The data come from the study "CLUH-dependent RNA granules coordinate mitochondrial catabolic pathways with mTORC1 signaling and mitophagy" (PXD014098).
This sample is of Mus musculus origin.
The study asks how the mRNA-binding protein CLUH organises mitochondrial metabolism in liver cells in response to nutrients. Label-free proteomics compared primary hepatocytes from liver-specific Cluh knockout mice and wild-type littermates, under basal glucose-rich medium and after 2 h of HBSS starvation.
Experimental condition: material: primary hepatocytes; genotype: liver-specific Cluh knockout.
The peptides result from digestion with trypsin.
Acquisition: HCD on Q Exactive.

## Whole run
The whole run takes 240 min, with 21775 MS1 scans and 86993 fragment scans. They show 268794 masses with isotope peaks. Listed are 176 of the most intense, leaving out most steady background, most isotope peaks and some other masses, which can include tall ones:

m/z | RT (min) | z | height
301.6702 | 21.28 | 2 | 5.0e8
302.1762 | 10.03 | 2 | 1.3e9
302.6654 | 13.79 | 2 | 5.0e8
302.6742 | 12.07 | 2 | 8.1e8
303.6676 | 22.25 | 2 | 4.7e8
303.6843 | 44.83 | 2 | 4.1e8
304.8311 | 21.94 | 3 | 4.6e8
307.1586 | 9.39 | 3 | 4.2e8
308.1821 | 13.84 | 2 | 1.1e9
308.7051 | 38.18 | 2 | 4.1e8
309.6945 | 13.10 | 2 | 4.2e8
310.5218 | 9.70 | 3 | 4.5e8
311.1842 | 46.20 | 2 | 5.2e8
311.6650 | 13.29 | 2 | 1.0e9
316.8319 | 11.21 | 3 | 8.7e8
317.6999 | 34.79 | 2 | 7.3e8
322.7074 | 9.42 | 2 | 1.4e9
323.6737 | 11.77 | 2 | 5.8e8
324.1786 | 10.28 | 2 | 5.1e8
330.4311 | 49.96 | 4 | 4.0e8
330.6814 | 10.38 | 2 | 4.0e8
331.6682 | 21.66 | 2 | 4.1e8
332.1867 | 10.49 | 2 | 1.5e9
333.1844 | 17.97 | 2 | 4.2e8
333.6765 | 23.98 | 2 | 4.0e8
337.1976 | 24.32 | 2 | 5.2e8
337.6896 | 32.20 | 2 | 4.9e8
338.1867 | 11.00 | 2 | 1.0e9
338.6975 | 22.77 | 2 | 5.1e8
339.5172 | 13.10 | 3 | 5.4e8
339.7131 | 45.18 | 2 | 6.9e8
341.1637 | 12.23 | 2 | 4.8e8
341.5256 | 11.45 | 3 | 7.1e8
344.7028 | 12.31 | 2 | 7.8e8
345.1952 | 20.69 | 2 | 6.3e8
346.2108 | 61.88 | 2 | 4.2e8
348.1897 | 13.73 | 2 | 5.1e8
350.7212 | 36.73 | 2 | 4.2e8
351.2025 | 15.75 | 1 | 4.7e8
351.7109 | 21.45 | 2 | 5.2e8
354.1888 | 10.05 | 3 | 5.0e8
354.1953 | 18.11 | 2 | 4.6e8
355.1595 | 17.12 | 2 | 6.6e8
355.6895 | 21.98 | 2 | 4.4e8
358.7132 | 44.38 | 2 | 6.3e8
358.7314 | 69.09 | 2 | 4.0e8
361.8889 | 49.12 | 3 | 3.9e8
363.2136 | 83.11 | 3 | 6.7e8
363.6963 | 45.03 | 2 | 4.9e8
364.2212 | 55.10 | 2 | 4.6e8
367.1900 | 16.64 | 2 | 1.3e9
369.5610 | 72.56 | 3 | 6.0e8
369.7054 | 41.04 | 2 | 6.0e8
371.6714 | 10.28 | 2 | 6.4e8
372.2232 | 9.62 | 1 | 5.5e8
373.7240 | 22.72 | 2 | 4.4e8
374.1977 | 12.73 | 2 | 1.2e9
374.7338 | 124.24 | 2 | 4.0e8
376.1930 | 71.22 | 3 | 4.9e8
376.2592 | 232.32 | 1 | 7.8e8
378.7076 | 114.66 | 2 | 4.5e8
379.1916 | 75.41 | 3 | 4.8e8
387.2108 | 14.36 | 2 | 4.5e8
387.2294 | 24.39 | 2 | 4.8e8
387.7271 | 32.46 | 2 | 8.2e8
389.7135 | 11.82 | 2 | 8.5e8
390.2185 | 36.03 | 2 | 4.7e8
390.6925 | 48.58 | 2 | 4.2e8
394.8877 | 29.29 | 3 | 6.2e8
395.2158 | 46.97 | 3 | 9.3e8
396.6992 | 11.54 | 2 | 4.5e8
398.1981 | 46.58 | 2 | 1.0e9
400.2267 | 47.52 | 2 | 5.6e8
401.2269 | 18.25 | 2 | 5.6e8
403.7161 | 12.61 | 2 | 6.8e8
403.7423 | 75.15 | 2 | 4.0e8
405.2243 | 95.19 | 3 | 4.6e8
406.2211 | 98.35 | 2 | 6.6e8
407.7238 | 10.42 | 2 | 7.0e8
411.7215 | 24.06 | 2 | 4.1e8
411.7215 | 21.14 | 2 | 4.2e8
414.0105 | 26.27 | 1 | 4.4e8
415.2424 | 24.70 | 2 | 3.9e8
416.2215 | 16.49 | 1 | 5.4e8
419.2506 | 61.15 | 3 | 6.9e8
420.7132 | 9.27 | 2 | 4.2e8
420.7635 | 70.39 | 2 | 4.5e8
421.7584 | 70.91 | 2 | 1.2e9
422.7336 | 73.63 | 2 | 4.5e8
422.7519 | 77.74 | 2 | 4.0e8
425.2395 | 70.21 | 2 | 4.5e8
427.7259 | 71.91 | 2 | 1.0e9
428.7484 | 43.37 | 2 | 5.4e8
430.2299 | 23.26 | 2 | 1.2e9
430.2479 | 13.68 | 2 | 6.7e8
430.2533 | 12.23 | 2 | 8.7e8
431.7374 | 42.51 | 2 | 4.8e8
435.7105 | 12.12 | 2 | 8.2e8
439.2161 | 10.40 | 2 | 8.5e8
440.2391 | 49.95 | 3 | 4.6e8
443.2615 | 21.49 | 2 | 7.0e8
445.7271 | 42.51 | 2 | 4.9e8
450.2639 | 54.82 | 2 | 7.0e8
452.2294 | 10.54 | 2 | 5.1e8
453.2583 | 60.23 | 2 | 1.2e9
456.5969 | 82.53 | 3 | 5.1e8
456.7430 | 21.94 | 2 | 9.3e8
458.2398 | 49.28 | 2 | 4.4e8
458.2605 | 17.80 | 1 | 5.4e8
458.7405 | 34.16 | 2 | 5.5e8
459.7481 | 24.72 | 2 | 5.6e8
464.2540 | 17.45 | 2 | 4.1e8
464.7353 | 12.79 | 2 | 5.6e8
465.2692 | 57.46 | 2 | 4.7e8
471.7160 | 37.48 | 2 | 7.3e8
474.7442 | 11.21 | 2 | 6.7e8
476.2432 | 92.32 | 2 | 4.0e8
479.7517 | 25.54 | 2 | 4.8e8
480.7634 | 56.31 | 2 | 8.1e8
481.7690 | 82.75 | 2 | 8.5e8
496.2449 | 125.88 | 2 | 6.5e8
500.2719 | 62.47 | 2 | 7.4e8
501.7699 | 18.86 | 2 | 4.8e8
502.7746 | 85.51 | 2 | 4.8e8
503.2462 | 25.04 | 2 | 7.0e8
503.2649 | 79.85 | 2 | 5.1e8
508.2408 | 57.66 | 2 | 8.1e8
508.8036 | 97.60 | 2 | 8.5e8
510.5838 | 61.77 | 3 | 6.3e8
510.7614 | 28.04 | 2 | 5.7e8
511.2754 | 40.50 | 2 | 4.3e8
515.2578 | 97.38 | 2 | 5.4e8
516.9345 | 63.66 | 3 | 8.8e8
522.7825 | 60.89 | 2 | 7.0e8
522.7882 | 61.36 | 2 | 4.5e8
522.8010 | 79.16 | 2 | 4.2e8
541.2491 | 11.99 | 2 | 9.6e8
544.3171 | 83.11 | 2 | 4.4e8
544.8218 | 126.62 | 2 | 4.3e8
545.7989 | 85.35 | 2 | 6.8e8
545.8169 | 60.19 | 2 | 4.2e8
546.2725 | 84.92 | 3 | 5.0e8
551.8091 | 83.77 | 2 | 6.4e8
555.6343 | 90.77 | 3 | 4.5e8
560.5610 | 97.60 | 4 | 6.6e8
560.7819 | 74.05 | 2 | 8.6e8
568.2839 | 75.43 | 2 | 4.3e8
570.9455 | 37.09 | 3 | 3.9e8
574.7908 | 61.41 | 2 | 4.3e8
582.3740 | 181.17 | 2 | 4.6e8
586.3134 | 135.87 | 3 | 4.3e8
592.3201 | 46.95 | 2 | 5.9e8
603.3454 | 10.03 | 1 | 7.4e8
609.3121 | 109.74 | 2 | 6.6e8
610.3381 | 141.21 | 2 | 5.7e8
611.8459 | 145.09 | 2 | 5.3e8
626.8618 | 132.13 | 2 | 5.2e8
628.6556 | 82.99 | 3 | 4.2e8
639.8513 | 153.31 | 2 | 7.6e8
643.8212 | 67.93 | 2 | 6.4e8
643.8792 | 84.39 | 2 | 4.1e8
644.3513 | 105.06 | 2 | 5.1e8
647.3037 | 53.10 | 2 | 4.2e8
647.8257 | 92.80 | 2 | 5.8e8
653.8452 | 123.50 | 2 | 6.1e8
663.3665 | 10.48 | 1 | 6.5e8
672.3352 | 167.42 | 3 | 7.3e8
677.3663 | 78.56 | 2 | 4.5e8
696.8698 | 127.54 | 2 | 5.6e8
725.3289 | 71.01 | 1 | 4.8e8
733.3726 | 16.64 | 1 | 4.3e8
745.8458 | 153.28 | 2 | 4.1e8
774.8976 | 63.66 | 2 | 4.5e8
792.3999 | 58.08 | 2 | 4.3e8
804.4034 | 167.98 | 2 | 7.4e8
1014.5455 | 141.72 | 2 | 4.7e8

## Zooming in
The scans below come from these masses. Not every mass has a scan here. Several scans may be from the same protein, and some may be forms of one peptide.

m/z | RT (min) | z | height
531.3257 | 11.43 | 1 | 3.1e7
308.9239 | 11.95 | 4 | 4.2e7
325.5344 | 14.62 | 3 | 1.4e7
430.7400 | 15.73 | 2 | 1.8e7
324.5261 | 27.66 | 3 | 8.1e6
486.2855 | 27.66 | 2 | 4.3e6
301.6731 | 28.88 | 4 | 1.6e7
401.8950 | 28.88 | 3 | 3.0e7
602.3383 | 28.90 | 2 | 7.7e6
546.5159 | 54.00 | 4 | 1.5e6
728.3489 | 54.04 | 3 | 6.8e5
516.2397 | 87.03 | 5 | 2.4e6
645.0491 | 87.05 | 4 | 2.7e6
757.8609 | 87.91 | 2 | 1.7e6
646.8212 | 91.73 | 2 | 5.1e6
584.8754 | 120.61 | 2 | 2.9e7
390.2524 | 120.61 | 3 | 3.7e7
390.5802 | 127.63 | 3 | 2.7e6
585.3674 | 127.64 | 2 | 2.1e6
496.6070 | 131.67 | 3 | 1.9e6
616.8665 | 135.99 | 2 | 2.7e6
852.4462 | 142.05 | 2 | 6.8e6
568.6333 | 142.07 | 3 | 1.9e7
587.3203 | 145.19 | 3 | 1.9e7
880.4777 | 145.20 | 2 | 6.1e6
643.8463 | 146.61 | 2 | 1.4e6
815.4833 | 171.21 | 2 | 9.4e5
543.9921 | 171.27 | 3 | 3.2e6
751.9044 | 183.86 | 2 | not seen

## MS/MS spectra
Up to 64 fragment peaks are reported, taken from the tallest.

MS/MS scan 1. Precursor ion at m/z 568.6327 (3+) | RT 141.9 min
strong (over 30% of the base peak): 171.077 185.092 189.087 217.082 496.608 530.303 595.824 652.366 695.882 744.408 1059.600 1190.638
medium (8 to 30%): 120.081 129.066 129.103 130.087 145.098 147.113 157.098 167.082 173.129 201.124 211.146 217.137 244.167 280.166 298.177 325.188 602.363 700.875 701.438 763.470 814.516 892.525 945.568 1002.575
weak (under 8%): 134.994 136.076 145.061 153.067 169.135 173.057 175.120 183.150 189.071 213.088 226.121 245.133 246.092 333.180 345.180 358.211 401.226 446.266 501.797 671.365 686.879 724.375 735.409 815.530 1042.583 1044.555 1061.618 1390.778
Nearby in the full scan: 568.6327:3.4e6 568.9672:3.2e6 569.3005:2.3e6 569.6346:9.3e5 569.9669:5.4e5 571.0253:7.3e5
Peaks accounted for:
y1	147.113
y3	333.180
y4	446.266
y5	602.363
y6	701.438
y7	814.516
y9	1002.575
y9++	501.797
y10	1059.600
y10++	530.303
y11	1190.638
y11++	595.824
y12++	652.366
y13++	695.882
y14++	744.408
y14+++	496.608
b2	217.082
y1-H2O	129.103
y1-NH3	130.087
y10-NH3	1042.583
y13-H2O++	686.879
y14-H2O++	735.409
a2	189.087
internal PS-CO	157.098
internal PS-H2O	167.082
internal SI-CO	173.129
internal PS	185.092
internal MG	189.071
internal SI	201.124
internal DP	213.088
internal IM-CO	217.137
internal IM	245.133
internal MGG	246.092
internal PSI-H2O	280.166
internal PSI	298.177
internal GMIV	401.226
Rank 1: TDPSIMGGMIVRIGEK
Confidence: almost certain
Alternatives: none

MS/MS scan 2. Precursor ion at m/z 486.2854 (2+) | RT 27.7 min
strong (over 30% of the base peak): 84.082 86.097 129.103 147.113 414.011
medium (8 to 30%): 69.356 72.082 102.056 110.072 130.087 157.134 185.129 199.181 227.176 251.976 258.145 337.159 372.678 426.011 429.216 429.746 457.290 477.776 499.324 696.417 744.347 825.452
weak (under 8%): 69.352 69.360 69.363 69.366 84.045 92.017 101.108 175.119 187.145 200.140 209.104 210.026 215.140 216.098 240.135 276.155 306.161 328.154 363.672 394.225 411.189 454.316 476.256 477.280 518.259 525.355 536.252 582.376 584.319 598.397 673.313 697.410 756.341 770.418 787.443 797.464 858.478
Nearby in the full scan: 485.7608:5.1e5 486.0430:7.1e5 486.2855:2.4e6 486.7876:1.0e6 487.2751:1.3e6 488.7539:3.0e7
Peaks accounted for:
y1	147.113
y2	276.155
y5	518.259
y7	787.443
y7++	394.225
y8	858.478
y8++	429.746
b2	185.129
b4	454.316
b5	525.355
b6	582.376
b7	696.417
b8	825.452
y1-H2O	129.103
y1-NH3	130.087
y2-H2O	258.145
y4-H2O	429.216
y7-NH3	770.418
a2	157.134
a8	797.464
p-H2O++	477.280
p-NH3++	477.776
immonium E-H2O	84.045
immonium K-NH3	84.082
immonium L/I	86.097
immonium K	101.108
immonium E	102.056
Rank 1: LALRAGNEK
Confidence: almost certain
Alternatives: none

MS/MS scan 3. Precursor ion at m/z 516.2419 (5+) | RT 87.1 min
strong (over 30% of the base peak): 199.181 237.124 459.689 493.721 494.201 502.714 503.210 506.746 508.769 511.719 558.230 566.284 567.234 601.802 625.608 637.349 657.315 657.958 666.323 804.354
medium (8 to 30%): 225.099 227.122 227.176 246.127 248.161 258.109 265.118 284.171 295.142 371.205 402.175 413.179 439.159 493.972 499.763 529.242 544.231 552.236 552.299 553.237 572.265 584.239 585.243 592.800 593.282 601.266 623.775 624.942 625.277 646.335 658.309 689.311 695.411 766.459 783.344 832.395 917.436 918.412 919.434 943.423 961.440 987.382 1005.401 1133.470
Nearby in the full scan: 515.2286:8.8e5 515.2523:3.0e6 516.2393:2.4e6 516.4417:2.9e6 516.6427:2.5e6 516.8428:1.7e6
Peaks accounted for:
y2	284.171
y3	371.205
y8++	508.769
y9++	566.284
y10++	601.802
y11++	666.323
b4	439.159
b5	552.236
b6	689.311
b7++	402.175
b8++	459.689
b9	1005.401
b9++	503.210
b10	1133.470
b10++	567.234
b11++	623.775
y8-H2O++	499.763
y10-H2O++	592.800
y10-NH3++	593.282
y11-H2O++	657.315
b9-H2O	987.382
b9-H2O++	494.201
b10-H2O++	558.230
internal SH	225.099
Rank 1: (ac)-SGDHLHNDSQIEADFRLNDSHK
Confidence: almost certain
Alternatives: none

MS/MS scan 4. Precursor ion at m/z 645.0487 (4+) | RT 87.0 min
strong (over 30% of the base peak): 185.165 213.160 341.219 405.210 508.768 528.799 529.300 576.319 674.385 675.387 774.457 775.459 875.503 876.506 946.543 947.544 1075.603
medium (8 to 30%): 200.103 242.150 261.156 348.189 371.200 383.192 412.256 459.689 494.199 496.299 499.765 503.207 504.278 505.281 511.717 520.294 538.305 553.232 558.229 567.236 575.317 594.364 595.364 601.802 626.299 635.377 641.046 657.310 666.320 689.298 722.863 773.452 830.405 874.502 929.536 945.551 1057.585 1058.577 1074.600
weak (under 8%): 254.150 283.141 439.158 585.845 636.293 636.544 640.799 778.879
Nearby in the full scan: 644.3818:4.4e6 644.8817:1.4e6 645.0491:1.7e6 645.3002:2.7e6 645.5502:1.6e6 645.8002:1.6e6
The same neutral mass as scan 3, in a different charge state and at about the same time. Shared peaks include scan 3's b6, b8++, b9++, b10++, y3, y8++, y10++ and y11++.
Peaks accounted for:
y3	371.200
y8++	508.768
y10++	601.802
y11++	666.320
y12++	722.863
y14++	830.405
b4	439.158
b6	689.298
b8++	459.689
b9++	503.207
b10++	567.236
y8-H2O++	499.765
y11-H2O++	657.310
b9-H2O++	494.199
b10-H2O++	558.229
p-NH3++++	640.799
p-NH3++++ iso1	641.046
Rank 1: (ac)-SGDHLHNDSQIEADFRLNDSHK
Confidence: highly likely
Alternatives: none

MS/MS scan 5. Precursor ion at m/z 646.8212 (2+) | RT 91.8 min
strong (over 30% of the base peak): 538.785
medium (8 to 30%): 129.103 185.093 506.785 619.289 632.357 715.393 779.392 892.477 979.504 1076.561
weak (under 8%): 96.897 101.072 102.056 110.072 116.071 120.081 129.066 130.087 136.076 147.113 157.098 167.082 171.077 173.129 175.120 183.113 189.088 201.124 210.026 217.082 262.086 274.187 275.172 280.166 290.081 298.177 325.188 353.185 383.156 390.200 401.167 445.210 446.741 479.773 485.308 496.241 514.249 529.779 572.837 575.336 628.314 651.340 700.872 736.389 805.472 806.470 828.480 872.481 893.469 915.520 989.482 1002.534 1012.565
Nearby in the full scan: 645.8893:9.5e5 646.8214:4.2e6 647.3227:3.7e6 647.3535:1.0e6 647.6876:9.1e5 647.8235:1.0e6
Compared with scan 1, the neutral mass is about 411.25 Da lighter. The peaks in common include scan 1's b2. Shifted by that mass, divided by the ion's charge: scan 1's y11 to 779.392 (y7 here), y11++ to 390.200 (y7++ here), y12++ to 446.741 (y8++ here), y14++ to 538.785 (y10++ here).
Peaks accounted for:
y1	175.120
y2	274.187
y5	575.336
y6	632.357
y7	779.392
y7++	390.200
y8	892.477
y8++	446.741
y9	979.504
y10	1076.561
y10++	538.785
b2	217.082
b4	401.167
b5	514.249
y7-CH4SO	715.393
y8-CH4SO	828.480
y10-CH4SO	1012.565
y10-CH4SO++	506.785
y10-H2O++	529.779
b4-H2O	383.156
b5-H2O	496.241
a2	189.088
internal PS-CO	157.098
internal PS-H2O	167.082
internal SI-CO	173.129
internal SI-H2O	183.113
internal PS	185.093
internal SI	201.124
internal M(ox)GG	262.086
internal PSI-H2O	280.166
internal PSI	298.177
internal PSIM(ox)	445.210
Rank 1: TDPSIM(ox)GGMIVR
Confidence: almost certain
Alternatives: none

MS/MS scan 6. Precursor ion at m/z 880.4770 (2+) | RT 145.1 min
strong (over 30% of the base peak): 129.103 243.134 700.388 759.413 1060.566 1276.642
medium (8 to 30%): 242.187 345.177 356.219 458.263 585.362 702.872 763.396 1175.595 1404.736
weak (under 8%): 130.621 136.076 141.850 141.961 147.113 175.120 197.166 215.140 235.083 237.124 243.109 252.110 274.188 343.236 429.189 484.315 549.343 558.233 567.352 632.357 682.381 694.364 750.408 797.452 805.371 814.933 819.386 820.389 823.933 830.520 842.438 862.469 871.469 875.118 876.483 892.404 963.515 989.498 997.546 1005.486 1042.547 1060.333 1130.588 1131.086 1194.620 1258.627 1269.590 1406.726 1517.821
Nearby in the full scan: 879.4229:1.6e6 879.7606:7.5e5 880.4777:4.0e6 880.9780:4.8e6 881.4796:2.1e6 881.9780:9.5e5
Relative to scan 5, the neutral mass is about 467.31 Da heavier. Recurring here: scan 5's y1, y2 and y6.
Peaks accounted for:
y1	175.120
y2	274.188
y6	632.357
y7	763.396
y8	876.483
y9	963.515
y10	1060.566
y11	1175.595
y12	1276.642
y13	1404.736
y13++	702.872
y14	1517.821
y14++	759.413
y15++	823.933
b2	243.134
b3	356.219
b4	484.315
b5	585.362
b6	700.388
y10-H2O	1042.547
y12-H2O	1258.627
y13-NH3++	694.364
y14-H2O++	750.408
y15-H2O++	814.933
b5-H2O	567.352
b6-H2O	682.381
a2	215.140
p-H2O++	871.469
internal IK	242.187
internal IKT	343.236
internal KTD	345.177
internal IKTD	458.263
Rank 1: LEIKTDPSIMGGMIVR
Confidence: almost certain
Alternatives: none

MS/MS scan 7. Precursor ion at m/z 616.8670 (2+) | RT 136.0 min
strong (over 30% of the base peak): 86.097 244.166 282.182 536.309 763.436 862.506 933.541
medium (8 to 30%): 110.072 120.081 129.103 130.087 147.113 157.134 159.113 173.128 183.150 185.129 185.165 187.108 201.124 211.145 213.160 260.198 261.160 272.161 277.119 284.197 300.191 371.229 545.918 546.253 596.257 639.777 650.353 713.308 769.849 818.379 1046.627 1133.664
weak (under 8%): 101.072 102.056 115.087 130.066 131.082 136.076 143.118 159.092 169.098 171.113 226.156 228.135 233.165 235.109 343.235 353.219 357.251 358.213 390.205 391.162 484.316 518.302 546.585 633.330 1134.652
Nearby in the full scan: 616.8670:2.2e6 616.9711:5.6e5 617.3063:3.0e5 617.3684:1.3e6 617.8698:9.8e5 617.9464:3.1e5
Peaks accounted for:
y1	147.113
y2	260.198
y4	536.309
y5	650.353
y6	763.436
y7	862.506
y8	933.541
y9	1046.627
y10	1133.664
b2	187.108
b3	300.191
b4	371.229
y1-H2O	129.103
y1-NH3	130.087
y4-H2O	518.302
y5-NH3	633.330
b2-H2O	169.098
b3-H2O	282.182
b4-H2O	353.219
a2	159.113
a4	343.235
internal AV-CO	143.118
internal LA-CO	157.134
internal AV	171.113
internal SL-CO	173.128
internal LA	185.129
internal VL-CO	185.165
internal SL	201.124
internal VL	213.160
internal LN	228.135
internal SLA	272.161
internal P(ox)Y	277.119
internal LAV	284.197
internal P(ox)YI	390.205
internal NP(ox)Y	391.162
immonium L/I	86.097
immonium Y	136.076
Rank 1: VSLAVLNP(ox)YIK
Confidence: more likely than not
Alternatives: none

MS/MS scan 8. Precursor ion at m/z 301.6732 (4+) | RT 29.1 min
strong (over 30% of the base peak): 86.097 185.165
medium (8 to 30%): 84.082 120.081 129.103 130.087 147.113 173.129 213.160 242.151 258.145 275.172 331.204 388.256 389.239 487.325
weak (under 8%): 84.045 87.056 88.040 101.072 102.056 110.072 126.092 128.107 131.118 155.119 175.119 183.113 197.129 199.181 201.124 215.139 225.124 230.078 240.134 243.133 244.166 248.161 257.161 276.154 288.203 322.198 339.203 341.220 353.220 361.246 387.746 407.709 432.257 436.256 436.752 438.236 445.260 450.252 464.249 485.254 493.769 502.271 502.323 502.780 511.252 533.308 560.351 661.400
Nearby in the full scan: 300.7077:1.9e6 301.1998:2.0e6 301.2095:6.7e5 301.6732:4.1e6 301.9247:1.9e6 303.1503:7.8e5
Peaks accounted for:
y1	147.113
y2	276.154
y3	432.257
y4	560.351
y5	661.400
y5++	331.204
y6++	387.746
y7++	445.260
b2	201.124
y1-H2O	129.103
y1-NH3	130.087
y2-H2O	258.145
y5-H2O++	322.198
y7-H2O++	436.256
y8-NH3++	493.769
b2-H2O	183.113
a2	173.129
internal IT-H2O	197.129
internal IT	215.139
internal ND	230.078
immonium E-H2O	84.045
immonium K-NH3	84.082
immonium L/I	86.097
immonium N	87.056
immonium D	88.040
immonium E	102.056
Rank 1: SLNDITKREK
Confidence: almost certain
Alternatives: none

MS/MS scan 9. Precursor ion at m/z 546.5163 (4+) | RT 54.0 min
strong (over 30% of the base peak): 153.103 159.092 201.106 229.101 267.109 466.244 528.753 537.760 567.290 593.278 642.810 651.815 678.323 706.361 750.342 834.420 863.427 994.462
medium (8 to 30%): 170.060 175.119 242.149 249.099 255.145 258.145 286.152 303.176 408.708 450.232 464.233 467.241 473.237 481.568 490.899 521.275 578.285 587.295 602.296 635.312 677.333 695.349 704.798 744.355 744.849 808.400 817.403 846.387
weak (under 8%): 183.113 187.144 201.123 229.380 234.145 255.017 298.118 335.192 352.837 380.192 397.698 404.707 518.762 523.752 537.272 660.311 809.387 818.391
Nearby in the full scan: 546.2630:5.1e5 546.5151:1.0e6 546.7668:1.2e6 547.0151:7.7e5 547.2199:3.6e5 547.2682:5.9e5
Peaks accounted for:
y1	175.119
y2	303.176
y3	466.244
y4	567.290
y5	695.349
b2	267.109
b3	380.192
b7	808.400
b7++	404.707
b8++	473.237
b9++	537.760
b10++	587.295
b11++	651.815
b12++	744.849
y2-NH3	286.152
y5-H2O	677.333
y5-NH3	678.323
y6-H2O	863.427
b2-H2O	249.099
b8-H2O++	464.233
b9-H2O++	528.753
b10-H2O++	578.285
b11-H2O++	642.810
internal LGS	258.145
immonium W	159.092
Rank 1: EHLGSRQHEVEWQTYQR
Confidence: almost certain
Alternatives: none

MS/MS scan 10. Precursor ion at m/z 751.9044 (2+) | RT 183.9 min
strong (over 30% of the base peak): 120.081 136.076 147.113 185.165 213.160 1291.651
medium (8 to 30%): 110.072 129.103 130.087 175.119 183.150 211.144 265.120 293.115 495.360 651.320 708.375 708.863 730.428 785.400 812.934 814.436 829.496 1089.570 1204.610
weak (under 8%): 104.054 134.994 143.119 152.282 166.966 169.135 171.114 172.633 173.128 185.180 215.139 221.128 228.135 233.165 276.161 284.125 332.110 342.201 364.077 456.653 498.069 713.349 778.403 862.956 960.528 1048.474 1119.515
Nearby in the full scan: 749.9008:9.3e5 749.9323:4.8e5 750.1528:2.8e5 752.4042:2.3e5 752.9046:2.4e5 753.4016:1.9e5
Peaks accounted for: -
Rank 1: no reliable match

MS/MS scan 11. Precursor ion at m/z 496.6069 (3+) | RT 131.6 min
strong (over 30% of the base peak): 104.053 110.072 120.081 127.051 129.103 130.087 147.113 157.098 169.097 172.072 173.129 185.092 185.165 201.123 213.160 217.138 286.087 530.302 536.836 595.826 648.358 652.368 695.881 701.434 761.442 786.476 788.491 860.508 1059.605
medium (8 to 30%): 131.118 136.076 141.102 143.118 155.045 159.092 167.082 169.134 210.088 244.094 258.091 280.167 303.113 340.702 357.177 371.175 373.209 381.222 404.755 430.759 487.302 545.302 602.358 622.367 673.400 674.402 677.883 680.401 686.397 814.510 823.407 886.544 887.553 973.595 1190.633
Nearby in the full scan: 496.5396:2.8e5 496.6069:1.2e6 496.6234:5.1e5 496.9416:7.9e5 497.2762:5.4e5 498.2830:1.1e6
Relative to scan 1, the neutral mass is about 216.08 Da lighter. Recurring here: that scan's y6, y7, y10, y10++, y11, y11++, y12++ and y13++.
Peaks accounted for:
y1	147.113
y5	602.358
y6	701.434
y7	814.510
y10	1059.605
y10++	530.302
y11	1190.633
y11++	595.826
y12++	652.368
y13++	695.881
b2	185.092
y1-H2O	129.103
y1-NH3	130.087
b2-H2O	167.082
b3-H2O	280.167
a2	157.098
immonium M	104.053
Rank 1: PSIMGGMIVRIGEK
Confidence: almost certain
Alternatives: none

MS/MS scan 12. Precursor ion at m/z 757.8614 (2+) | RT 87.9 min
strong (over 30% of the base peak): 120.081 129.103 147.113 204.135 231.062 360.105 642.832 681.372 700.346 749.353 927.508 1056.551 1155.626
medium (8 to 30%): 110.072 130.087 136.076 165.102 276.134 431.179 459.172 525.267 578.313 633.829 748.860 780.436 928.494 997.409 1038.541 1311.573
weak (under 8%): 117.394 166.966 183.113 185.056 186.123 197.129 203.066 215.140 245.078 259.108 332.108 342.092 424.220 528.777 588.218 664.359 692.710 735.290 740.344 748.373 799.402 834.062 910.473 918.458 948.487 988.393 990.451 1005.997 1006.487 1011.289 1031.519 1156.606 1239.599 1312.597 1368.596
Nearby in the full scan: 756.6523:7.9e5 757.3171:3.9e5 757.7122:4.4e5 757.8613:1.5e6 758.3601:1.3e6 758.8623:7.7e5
Peaks accounted for: -
Rank 1: no peptide assigned

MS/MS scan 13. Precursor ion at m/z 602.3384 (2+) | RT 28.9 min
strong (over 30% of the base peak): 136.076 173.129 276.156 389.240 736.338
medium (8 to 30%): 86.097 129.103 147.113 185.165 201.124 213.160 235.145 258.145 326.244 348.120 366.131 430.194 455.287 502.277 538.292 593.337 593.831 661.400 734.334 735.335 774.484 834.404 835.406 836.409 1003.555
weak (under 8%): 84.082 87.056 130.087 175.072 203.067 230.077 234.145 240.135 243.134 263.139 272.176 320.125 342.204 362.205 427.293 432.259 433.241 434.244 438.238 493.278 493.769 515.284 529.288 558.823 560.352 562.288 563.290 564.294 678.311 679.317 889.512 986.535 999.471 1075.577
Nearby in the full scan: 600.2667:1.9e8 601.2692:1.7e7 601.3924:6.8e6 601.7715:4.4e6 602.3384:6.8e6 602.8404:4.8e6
The same neutral mass as scan 8, at another charge and at about the same time. The peaks in common include that scan's b2, y1, y2, y3, y4 and y5.
Peaks accounted for:
y1	147.113
y2	276.156
y3	432.259
y4	560.352
y5	661.400
y6	774.484
y7	889.512
y8	1003.555
y8++	502.277
y9++	558.823
b2	201.124
b4	430.194
b9++	529.288
y1-H2O	129.103
y1-NH3	130.087
y2-H2O	258.145
y8-NH3	986.535
y8-H2O++	493.278
y8-NH3++	493.769
a2	173.129
p-H2O++	593.337
p-NH3++	593.831
immonium K-NH3	84.082
immonium L/I	86.097
immonium N	87.056
Rank 1: SLNDITKREK
Confidence: almost certain
Alternatives: none

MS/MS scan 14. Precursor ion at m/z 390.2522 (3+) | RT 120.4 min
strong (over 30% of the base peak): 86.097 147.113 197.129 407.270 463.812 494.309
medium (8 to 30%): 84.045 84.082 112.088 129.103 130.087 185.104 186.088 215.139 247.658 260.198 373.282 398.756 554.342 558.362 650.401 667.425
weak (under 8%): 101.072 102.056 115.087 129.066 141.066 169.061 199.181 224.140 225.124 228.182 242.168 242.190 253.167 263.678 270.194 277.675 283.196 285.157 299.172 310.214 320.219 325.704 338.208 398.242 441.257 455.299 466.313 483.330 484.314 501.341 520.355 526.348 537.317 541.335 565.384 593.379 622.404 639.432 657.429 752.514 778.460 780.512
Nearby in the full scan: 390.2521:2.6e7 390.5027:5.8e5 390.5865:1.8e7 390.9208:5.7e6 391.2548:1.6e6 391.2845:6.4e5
Peaks accounted for:
y1	147.113
y2	260.198
y3	373.282
y4	501.341
y5	558.362
y6	657.429
y7++	407.270
y8++	463.812
y9++	520.355
y1-H2O	129.103
y1-NH3	130.087
y4-H2O	483.330
y4-NH3	484.314
y5-NH3	541.335
y7-NH3++	398.756
y8-NH3++	455.299
b2-H2O	225.124
b3-H2O	338.208
b4-H2O	494.309
b4-H2O++	247.658
b5-H2O	593.379
b6-H2O	650.401
b6-H2O++	325.704
b7-H2O	778.460
a1	102.056
a2	215.139
internal GQ	186.088
internal LR	270.194
internal VGQ	285.157
internal GQL	299.172
internal VGQL	398.242
internal RVGQ	441.257
immonium E-H2O	84.045
immonium K-NH3	84.082
immonium L/I	86.097
immonium Q	101.072
immonium R-NH3	112.088
Rank 1: ELLRVGQLLK
Confidence: almost certain
Alternatives: none

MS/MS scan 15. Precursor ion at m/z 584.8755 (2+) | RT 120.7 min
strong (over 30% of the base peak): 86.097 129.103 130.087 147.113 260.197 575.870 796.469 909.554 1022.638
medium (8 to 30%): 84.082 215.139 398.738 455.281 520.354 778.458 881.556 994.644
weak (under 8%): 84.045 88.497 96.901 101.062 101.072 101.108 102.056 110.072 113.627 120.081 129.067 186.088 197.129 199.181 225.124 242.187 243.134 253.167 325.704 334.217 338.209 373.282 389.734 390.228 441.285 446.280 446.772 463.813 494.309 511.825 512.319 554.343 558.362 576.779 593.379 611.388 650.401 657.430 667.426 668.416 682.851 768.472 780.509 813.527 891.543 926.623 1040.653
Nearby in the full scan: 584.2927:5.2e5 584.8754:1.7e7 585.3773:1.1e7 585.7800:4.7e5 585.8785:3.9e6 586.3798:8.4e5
Same neutral mass as scan 14, in a different charge state and at about the same time. Shared peaks include scan 14's y1, y2, y3, y5, y6, y8++ and y9++.
Peaks accounted for:
y1	147.113
y2	260.197
y3	373.282
y5	558.362
y6	657.430
y7	813.527
y8	926.623
y8++	463.813
y9++	520.354
b2	243.134
b4	512.319
b5	611.388
b6	668.416
b7	796.469
b7++	398.738
b8	909.554
b8++	455.281
b9	1022.638
b9++	511.825
y1-H2O	129.103
y1-NH3	130.087
y2-H2O	242.187
b2-H2O	225.124
b3-H2O	338.209
b4-H2O	494.309
b5-H2O	593.379
b6-H2O	650.401
b6-H2O++	325.704
b7-H2O	778.458
b7-H2O++	389.734
b7-NH3++	390.228
b8-H2O	891.543
b8-NH3++	446.772
a1	102.056
a2	215.139
a7	768.472
a8	881.556
a9	994.644
p-H2O++	575.870
internal GQ	186.088
immonium E-H2O	84.045
immonium K-NH3	84.082
immonium L/I	86.097
immonium Q	101.072
immonium K	101.108
Rank 1: ELLRVGQLLK
Confidence: almost certain
Alternatives: none

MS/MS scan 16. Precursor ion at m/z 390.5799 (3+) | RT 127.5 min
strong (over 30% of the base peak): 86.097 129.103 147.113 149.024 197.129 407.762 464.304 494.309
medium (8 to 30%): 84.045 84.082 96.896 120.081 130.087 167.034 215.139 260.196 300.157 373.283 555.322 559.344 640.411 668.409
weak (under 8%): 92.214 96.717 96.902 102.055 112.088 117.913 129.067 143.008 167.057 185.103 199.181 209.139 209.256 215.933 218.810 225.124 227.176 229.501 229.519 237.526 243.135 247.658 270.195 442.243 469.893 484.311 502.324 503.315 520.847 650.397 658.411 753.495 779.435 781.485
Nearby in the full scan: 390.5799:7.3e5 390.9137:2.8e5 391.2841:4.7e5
Compared with scan 15, the neutral mass is about 0.98 Da heavier. Shared peaks include scan 15's b2, b6, y1, y2 and y3. Moved by the same mass, divided by the ion's charge: scan 15's y5 to 559.344, y6 to 658.411, y8++ to 464.304, y9++ to 520.847.
Peaks accounted for:
y1	147.113
y2	260.196
y3	373.283
y4	502.324
y5	559.344
y6	658.411
y7++	407.762
y8++	464.304
y9++	520.847
b2	243.135
b6	668.409
y1-H2O	129.103
y1-NH3	130.087
y4-H2O	484.311
b2-H2O	225.124
b4-H2O	494.309
b4-H2O++	247.658
b6-H2O	650.397
b7-H2O	779.435
b9-H2O++	503.315
a1	102.055
a2	215.139
a6	640.411
internal LL-CO	199.181
internal LL	227.176
internal LR	270.195
internal GQ(deam)L	300.157
internal RVGQ(deam)	442.243
immonium E-H2O	84.045
immonium K-NH3	84.082
immonium L/I	86.097
immonium R-NH3	112.088
Rank 1: ELLRVGQ(deam)LLK
Confidence: almost certain
Alternatives: none

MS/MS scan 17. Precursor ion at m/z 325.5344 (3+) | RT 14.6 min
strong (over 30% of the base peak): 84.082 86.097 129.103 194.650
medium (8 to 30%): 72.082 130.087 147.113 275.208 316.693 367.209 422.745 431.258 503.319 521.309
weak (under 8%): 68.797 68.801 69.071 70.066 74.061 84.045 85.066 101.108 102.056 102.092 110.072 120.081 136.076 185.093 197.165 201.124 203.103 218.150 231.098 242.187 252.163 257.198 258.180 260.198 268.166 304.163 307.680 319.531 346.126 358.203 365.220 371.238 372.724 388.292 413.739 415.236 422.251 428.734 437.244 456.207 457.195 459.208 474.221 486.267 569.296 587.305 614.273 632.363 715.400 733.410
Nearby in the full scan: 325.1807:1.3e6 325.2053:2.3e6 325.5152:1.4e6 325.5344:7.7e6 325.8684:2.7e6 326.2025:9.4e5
Peaks accounted for:
y1	147.113
y1++	74.061
y2	275.208
y3	388.292
y3++	194.650
y4	503.319
y4++	252.163
y5	632.363
y6	733.410
y6++	367.209
y7++	431.258
b2	242.187
b5	587.305
y1-H2O	129.103
y1-NH3	130.087
y2-H2O	257.198
y2-NH3	258.180
y5-H2O++	307.680
y6-H2O	715.400
y6-H2O++	358.203
y7-H2O++	422.251
y7-NH3++	422.745
b5-H2O	569.296
p-H2O+++	319.531
internal TE-CO	203.103
internal TE	231.098
internal TED	346.126
internal TEDI	459.208
internal KTED	474.221
immonium E-H2O	84.045
immonium K-NH3	84.082
immonium L/I	86.097
immonium K	101.108
immonium E	102.056
Rank 1: IKTEDIKK
Confidence: almost certain
Alternatives: none

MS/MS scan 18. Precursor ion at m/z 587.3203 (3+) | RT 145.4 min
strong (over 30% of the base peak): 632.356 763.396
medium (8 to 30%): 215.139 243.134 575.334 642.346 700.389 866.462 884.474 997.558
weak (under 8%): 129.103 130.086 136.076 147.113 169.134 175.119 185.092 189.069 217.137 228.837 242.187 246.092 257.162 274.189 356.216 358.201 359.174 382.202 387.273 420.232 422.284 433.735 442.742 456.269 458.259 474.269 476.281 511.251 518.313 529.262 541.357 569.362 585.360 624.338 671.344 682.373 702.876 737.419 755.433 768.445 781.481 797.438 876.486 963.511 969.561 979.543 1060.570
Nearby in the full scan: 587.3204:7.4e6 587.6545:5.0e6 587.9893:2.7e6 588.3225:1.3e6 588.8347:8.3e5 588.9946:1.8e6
Same neutral mass as scan 6, in a different charge state and at about the same time. The peaks in common include that scan's y1, y2, y6, y7, y8, y9, y10 and y13++.
Peaks accounted for:
y1	175.119
y2	274.189
y3	387.273
y4	518.313
y5	575.334
y6	632.356
y7	763.396
y7++	382.202
y8	876.486
y9	963.511
y10	1060.570
y13++	702.876
b2	243.134
b3	356.216
b5	585.360
b6	700.389
b7	797.438
b8	884.474
b8++	442.742
b9	997.558
y2-NH3	257.162
b6-H2O	682.373
b8-H2O	866.462
b8-H2O++	433.735
b9-H2O	979.543
a2	215.139
a9	969.561
internal PS	185.092
internal MG	189.069
internal IK	242.187
internal MGG	246.092
internal IMGG	359.174
internal IKTD	458.259
Rank 1: LEIKTDPSIMGGMIVR
Confidence: almost certain
Alternatives: none

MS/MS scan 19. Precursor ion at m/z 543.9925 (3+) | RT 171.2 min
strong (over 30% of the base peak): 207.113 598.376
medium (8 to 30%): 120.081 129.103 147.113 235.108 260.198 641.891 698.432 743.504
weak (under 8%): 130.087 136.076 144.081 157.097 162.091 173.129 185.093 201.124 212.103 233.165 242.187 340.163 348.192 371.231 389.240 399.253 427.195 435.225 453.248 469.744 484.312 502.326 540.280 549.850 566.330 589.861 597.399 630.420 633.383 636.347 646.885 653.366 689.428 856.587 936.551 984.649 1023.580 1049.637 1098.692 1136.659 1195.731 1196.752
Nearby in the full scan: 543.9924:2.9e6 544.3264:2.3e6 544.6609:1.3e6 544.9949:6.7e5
Peaks accounted for:
y1	147.113
y2	260.198
y3	389.240
y4	502.326
y5	630.420
y6	743.504
y7	856.587
y8	984.649
y9	1098.692
y9++	549.850
y10++	598.376
y11++	641.891
y12++	698.432
b2	235.108
b3	348.192
b4	435.225
y1-H2O	129.103
y1-NH3	130.087
y2-H2O	242.187
y3-H2O	371.231
y4-H2O	484.312
y10-NH3++	589.861
y11-NH3++	633.383
y12-H2O++	689.428
a2	207.113
internal SP-CO	157.097
internal LS-CO	173.129
internal SP	185.093
internal LS	201.124
internal PN	212.103
internal PNQ	340.163
internal SPNQ	427.195
internal PNQI	453.248
internal PNQIL	566.330
immonium F	120.081
Rank 1: SFLSPNQILKLEIK
Confidence: almost certain
Alternatives: none

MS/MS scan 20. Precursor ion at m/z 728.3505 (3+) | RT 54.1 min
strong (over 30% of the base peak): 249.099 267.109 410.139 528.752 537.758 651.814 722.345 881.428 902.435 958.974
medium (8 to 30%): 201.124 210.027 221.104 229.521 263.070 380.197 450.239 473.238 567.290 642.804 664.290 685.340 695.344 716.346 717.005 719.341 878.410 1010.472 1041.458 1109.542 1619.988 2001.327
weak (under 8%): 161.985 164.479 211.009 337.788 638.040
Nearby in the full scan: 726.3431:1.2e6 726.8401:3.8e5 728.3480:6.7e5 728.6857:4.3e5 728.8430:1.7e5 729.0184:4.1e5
Same neutral mass as scan 9, at another charge and at about the same time. Recurring here: scan 9's b2, b3, b8++, b9++, b11++, y4 and y5.
Peaks accounted for:
y4	567.290
y5	695.344
y6	881.428
y7	1010.472
y8	1109.542
y14++	902.435
y15++	958.974
y16+++	685.340
b2	267.109
b3	380.197
b8++	473.238
b9++	537.758
b11++	651.814
b2-H2O	249.099
b9-H2O++	528.752
b11-H2O++	642.804
p-H2O+++	722.345
Rank 1: EHLGSRQHEVEWQTYQR
Confidence: almost certain
Alternatives: none

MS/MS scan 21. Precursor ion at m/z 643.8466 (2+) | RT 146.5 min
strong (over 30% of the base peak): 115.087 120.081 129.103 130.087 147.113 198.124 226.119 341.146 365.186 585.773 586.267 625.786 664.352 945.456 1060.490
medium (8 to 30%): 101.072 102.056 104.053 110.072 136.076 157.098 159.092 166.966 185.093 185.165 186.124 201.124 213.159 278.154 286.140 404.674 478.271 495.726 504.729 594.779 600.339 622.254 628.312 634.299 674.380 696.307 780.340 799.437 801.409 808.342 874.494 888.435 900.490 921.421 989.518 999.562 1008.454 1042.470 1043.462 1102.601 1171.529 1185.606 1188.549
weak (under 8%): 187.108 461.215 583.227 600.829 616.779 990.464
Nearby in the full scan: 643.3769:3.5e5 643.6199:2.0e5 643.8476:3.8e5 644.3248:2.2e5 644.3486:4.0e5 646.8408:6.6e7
Peaks accounted for:
y1	147.113
y8	874.494
y9	989.518
y10	1102.601
b2	185.093
y1-H2O	129.103
y1-NH3	130.087
a2	157.098
immonium E	102.056
Rank 1: SPLDDAVLSELK
Confidence: highly likely
Alternatives: none

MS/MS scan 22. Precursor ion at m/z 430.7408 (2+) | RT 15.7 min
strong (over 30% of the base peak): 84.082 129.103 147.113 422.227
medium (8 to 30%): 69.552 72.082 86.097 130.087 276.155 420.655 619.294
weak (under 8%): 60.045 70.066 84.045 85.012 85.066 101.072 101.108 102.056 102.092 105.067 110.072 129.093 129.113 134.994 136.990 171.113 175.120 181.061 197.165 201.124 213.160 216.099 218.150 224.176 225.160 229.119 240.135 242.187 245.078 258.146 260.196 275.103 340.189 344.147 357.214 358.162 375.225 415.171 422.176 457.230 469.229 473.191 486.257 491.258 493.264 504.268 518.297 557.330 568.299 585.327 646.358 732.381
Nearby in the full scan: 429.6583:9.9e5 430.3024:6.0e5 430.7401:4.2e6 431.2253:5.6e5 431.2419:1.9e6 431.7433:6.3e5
Peaks accounted for:
y1	147.113
y2	276.155
y3	375.225
y4	504.268
y5	619.294
y6	732.381
b2	242.187
b3	357.214
b4	486.257
b5	585.327
y1-H2O	129.103
y1-NH3	130.087
y2-H2O	258.146
b2-H2O	224.176
b2-NH3	225.160
b3-NH3	340.189
b4-NH3	469.229
b5-NH3	568.299
a1	101.108
a5	557.330
p-NH3++	422.227
internal DQ(deam)V	344.147
internal LDQ(deam)	358.162
internal LDQ(deam)V	457.230
internal DQ(deam)VE	473.191
immonium V	72.082
immonium E-H2O	84.045
immonium K-NH3	84.082
immonium L/I	86.097
immonium E	102.056
Rank 1: KLDQ(deam)VEK
Confidence: almost certain
Alternatives: none

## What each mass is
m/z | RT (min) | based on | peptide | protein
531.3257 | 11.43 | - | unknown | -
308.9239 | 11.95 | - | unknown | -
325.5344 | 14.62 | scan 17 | IKTEDIKK | Top1
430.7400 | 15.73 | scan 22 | KLDQ(deam)VEK | Atp5po
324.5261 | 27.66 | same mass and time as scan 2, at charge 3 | LALRAGNEK | Top1
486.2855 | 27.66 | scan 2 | LALRAGNEK | Top1
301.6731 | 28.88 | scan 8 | SLNDITKREK | Atp5po
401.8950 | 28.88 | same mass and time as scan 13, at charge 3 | SLNDITKREK | Atp5po
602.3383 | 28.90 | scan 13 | SLNDITKREK | Atp5po
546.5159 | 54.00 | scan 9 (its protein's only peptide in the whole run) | EHLGSRQHEVEWQTYQR | Tmem62 (rests on one peptide)
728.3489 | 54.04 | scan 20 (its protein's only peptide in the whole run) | EHLGSRQHEVEWQTYQR | Tmem62 (rests on one peptide)
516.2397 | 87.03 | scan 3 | (ac)-SGDHLHNDSQIEADFRLNDSHK | Top1
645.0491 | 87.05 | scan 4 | (ac)-SGDHLHNDSQIEADFRLNDSHK | Top1
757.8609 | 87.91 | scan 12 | unknown | -
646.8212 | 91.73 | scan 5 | TDPSIM(ox)GGMIVR | Atp5po
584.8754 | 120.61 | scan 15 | ELLRVGQLLK | Atp5po
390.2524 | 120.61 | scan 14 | ELLRVGQLLK | Atp5po
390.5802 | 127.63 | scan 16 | ELLRVGQ(deam)LLK | Atp5po
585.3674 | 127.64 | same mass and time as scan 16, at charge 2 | ELLRVGQ(deam)LLK | Atp5po
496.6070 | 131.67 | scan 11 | PSIMGGMIVRIGEK | Atp5po
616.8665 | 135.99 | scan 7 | VSLAVLNP(ox)YIK (uncertain) | Atp5po, if the peptide is right
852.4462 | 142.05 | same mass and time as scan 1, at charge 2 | TDPSIMGGMIVRIGEK | Atp5po
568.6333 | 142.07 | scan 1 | TDPSIMGGMIVRIGEK | Atp5po
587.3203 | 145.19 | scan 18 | LEIKTDPSIMGGMIVR | Atp5po
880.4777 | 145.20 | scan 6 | LEIKTDPSIMGGMIVR | Atp5po
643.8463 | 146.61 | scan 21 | SPLDDAVLSELK | Atp5po
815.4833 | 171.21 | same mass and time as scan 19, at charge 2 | SFLSPNQILKLEIK | Atp5po
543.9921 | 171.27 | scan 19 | SFLSPNQILKLEIK | Atp5po
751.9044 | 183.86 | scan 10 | unknown | -

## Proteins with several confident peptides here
- Scans 1, 5, 6, 8, 11, 13, 14, 15, 16, 18, 19, 21 and 22: 9 peptides of ATP synthase peripheral stalk subunit OSCP, mitochondrial (Atp5po, Q9DB20). These scans cover residues 54-70, 91-100, 147-158 and 163-192 of its 213 residues. Scan 7 may belong here too.
- Scans 2, 3, 4 and 17: 3 peptides of DNA topoisomerase 1 (Top1, Q04750). These scans cover residues 2-23, 154-161 and 487-495 of its 767 residues.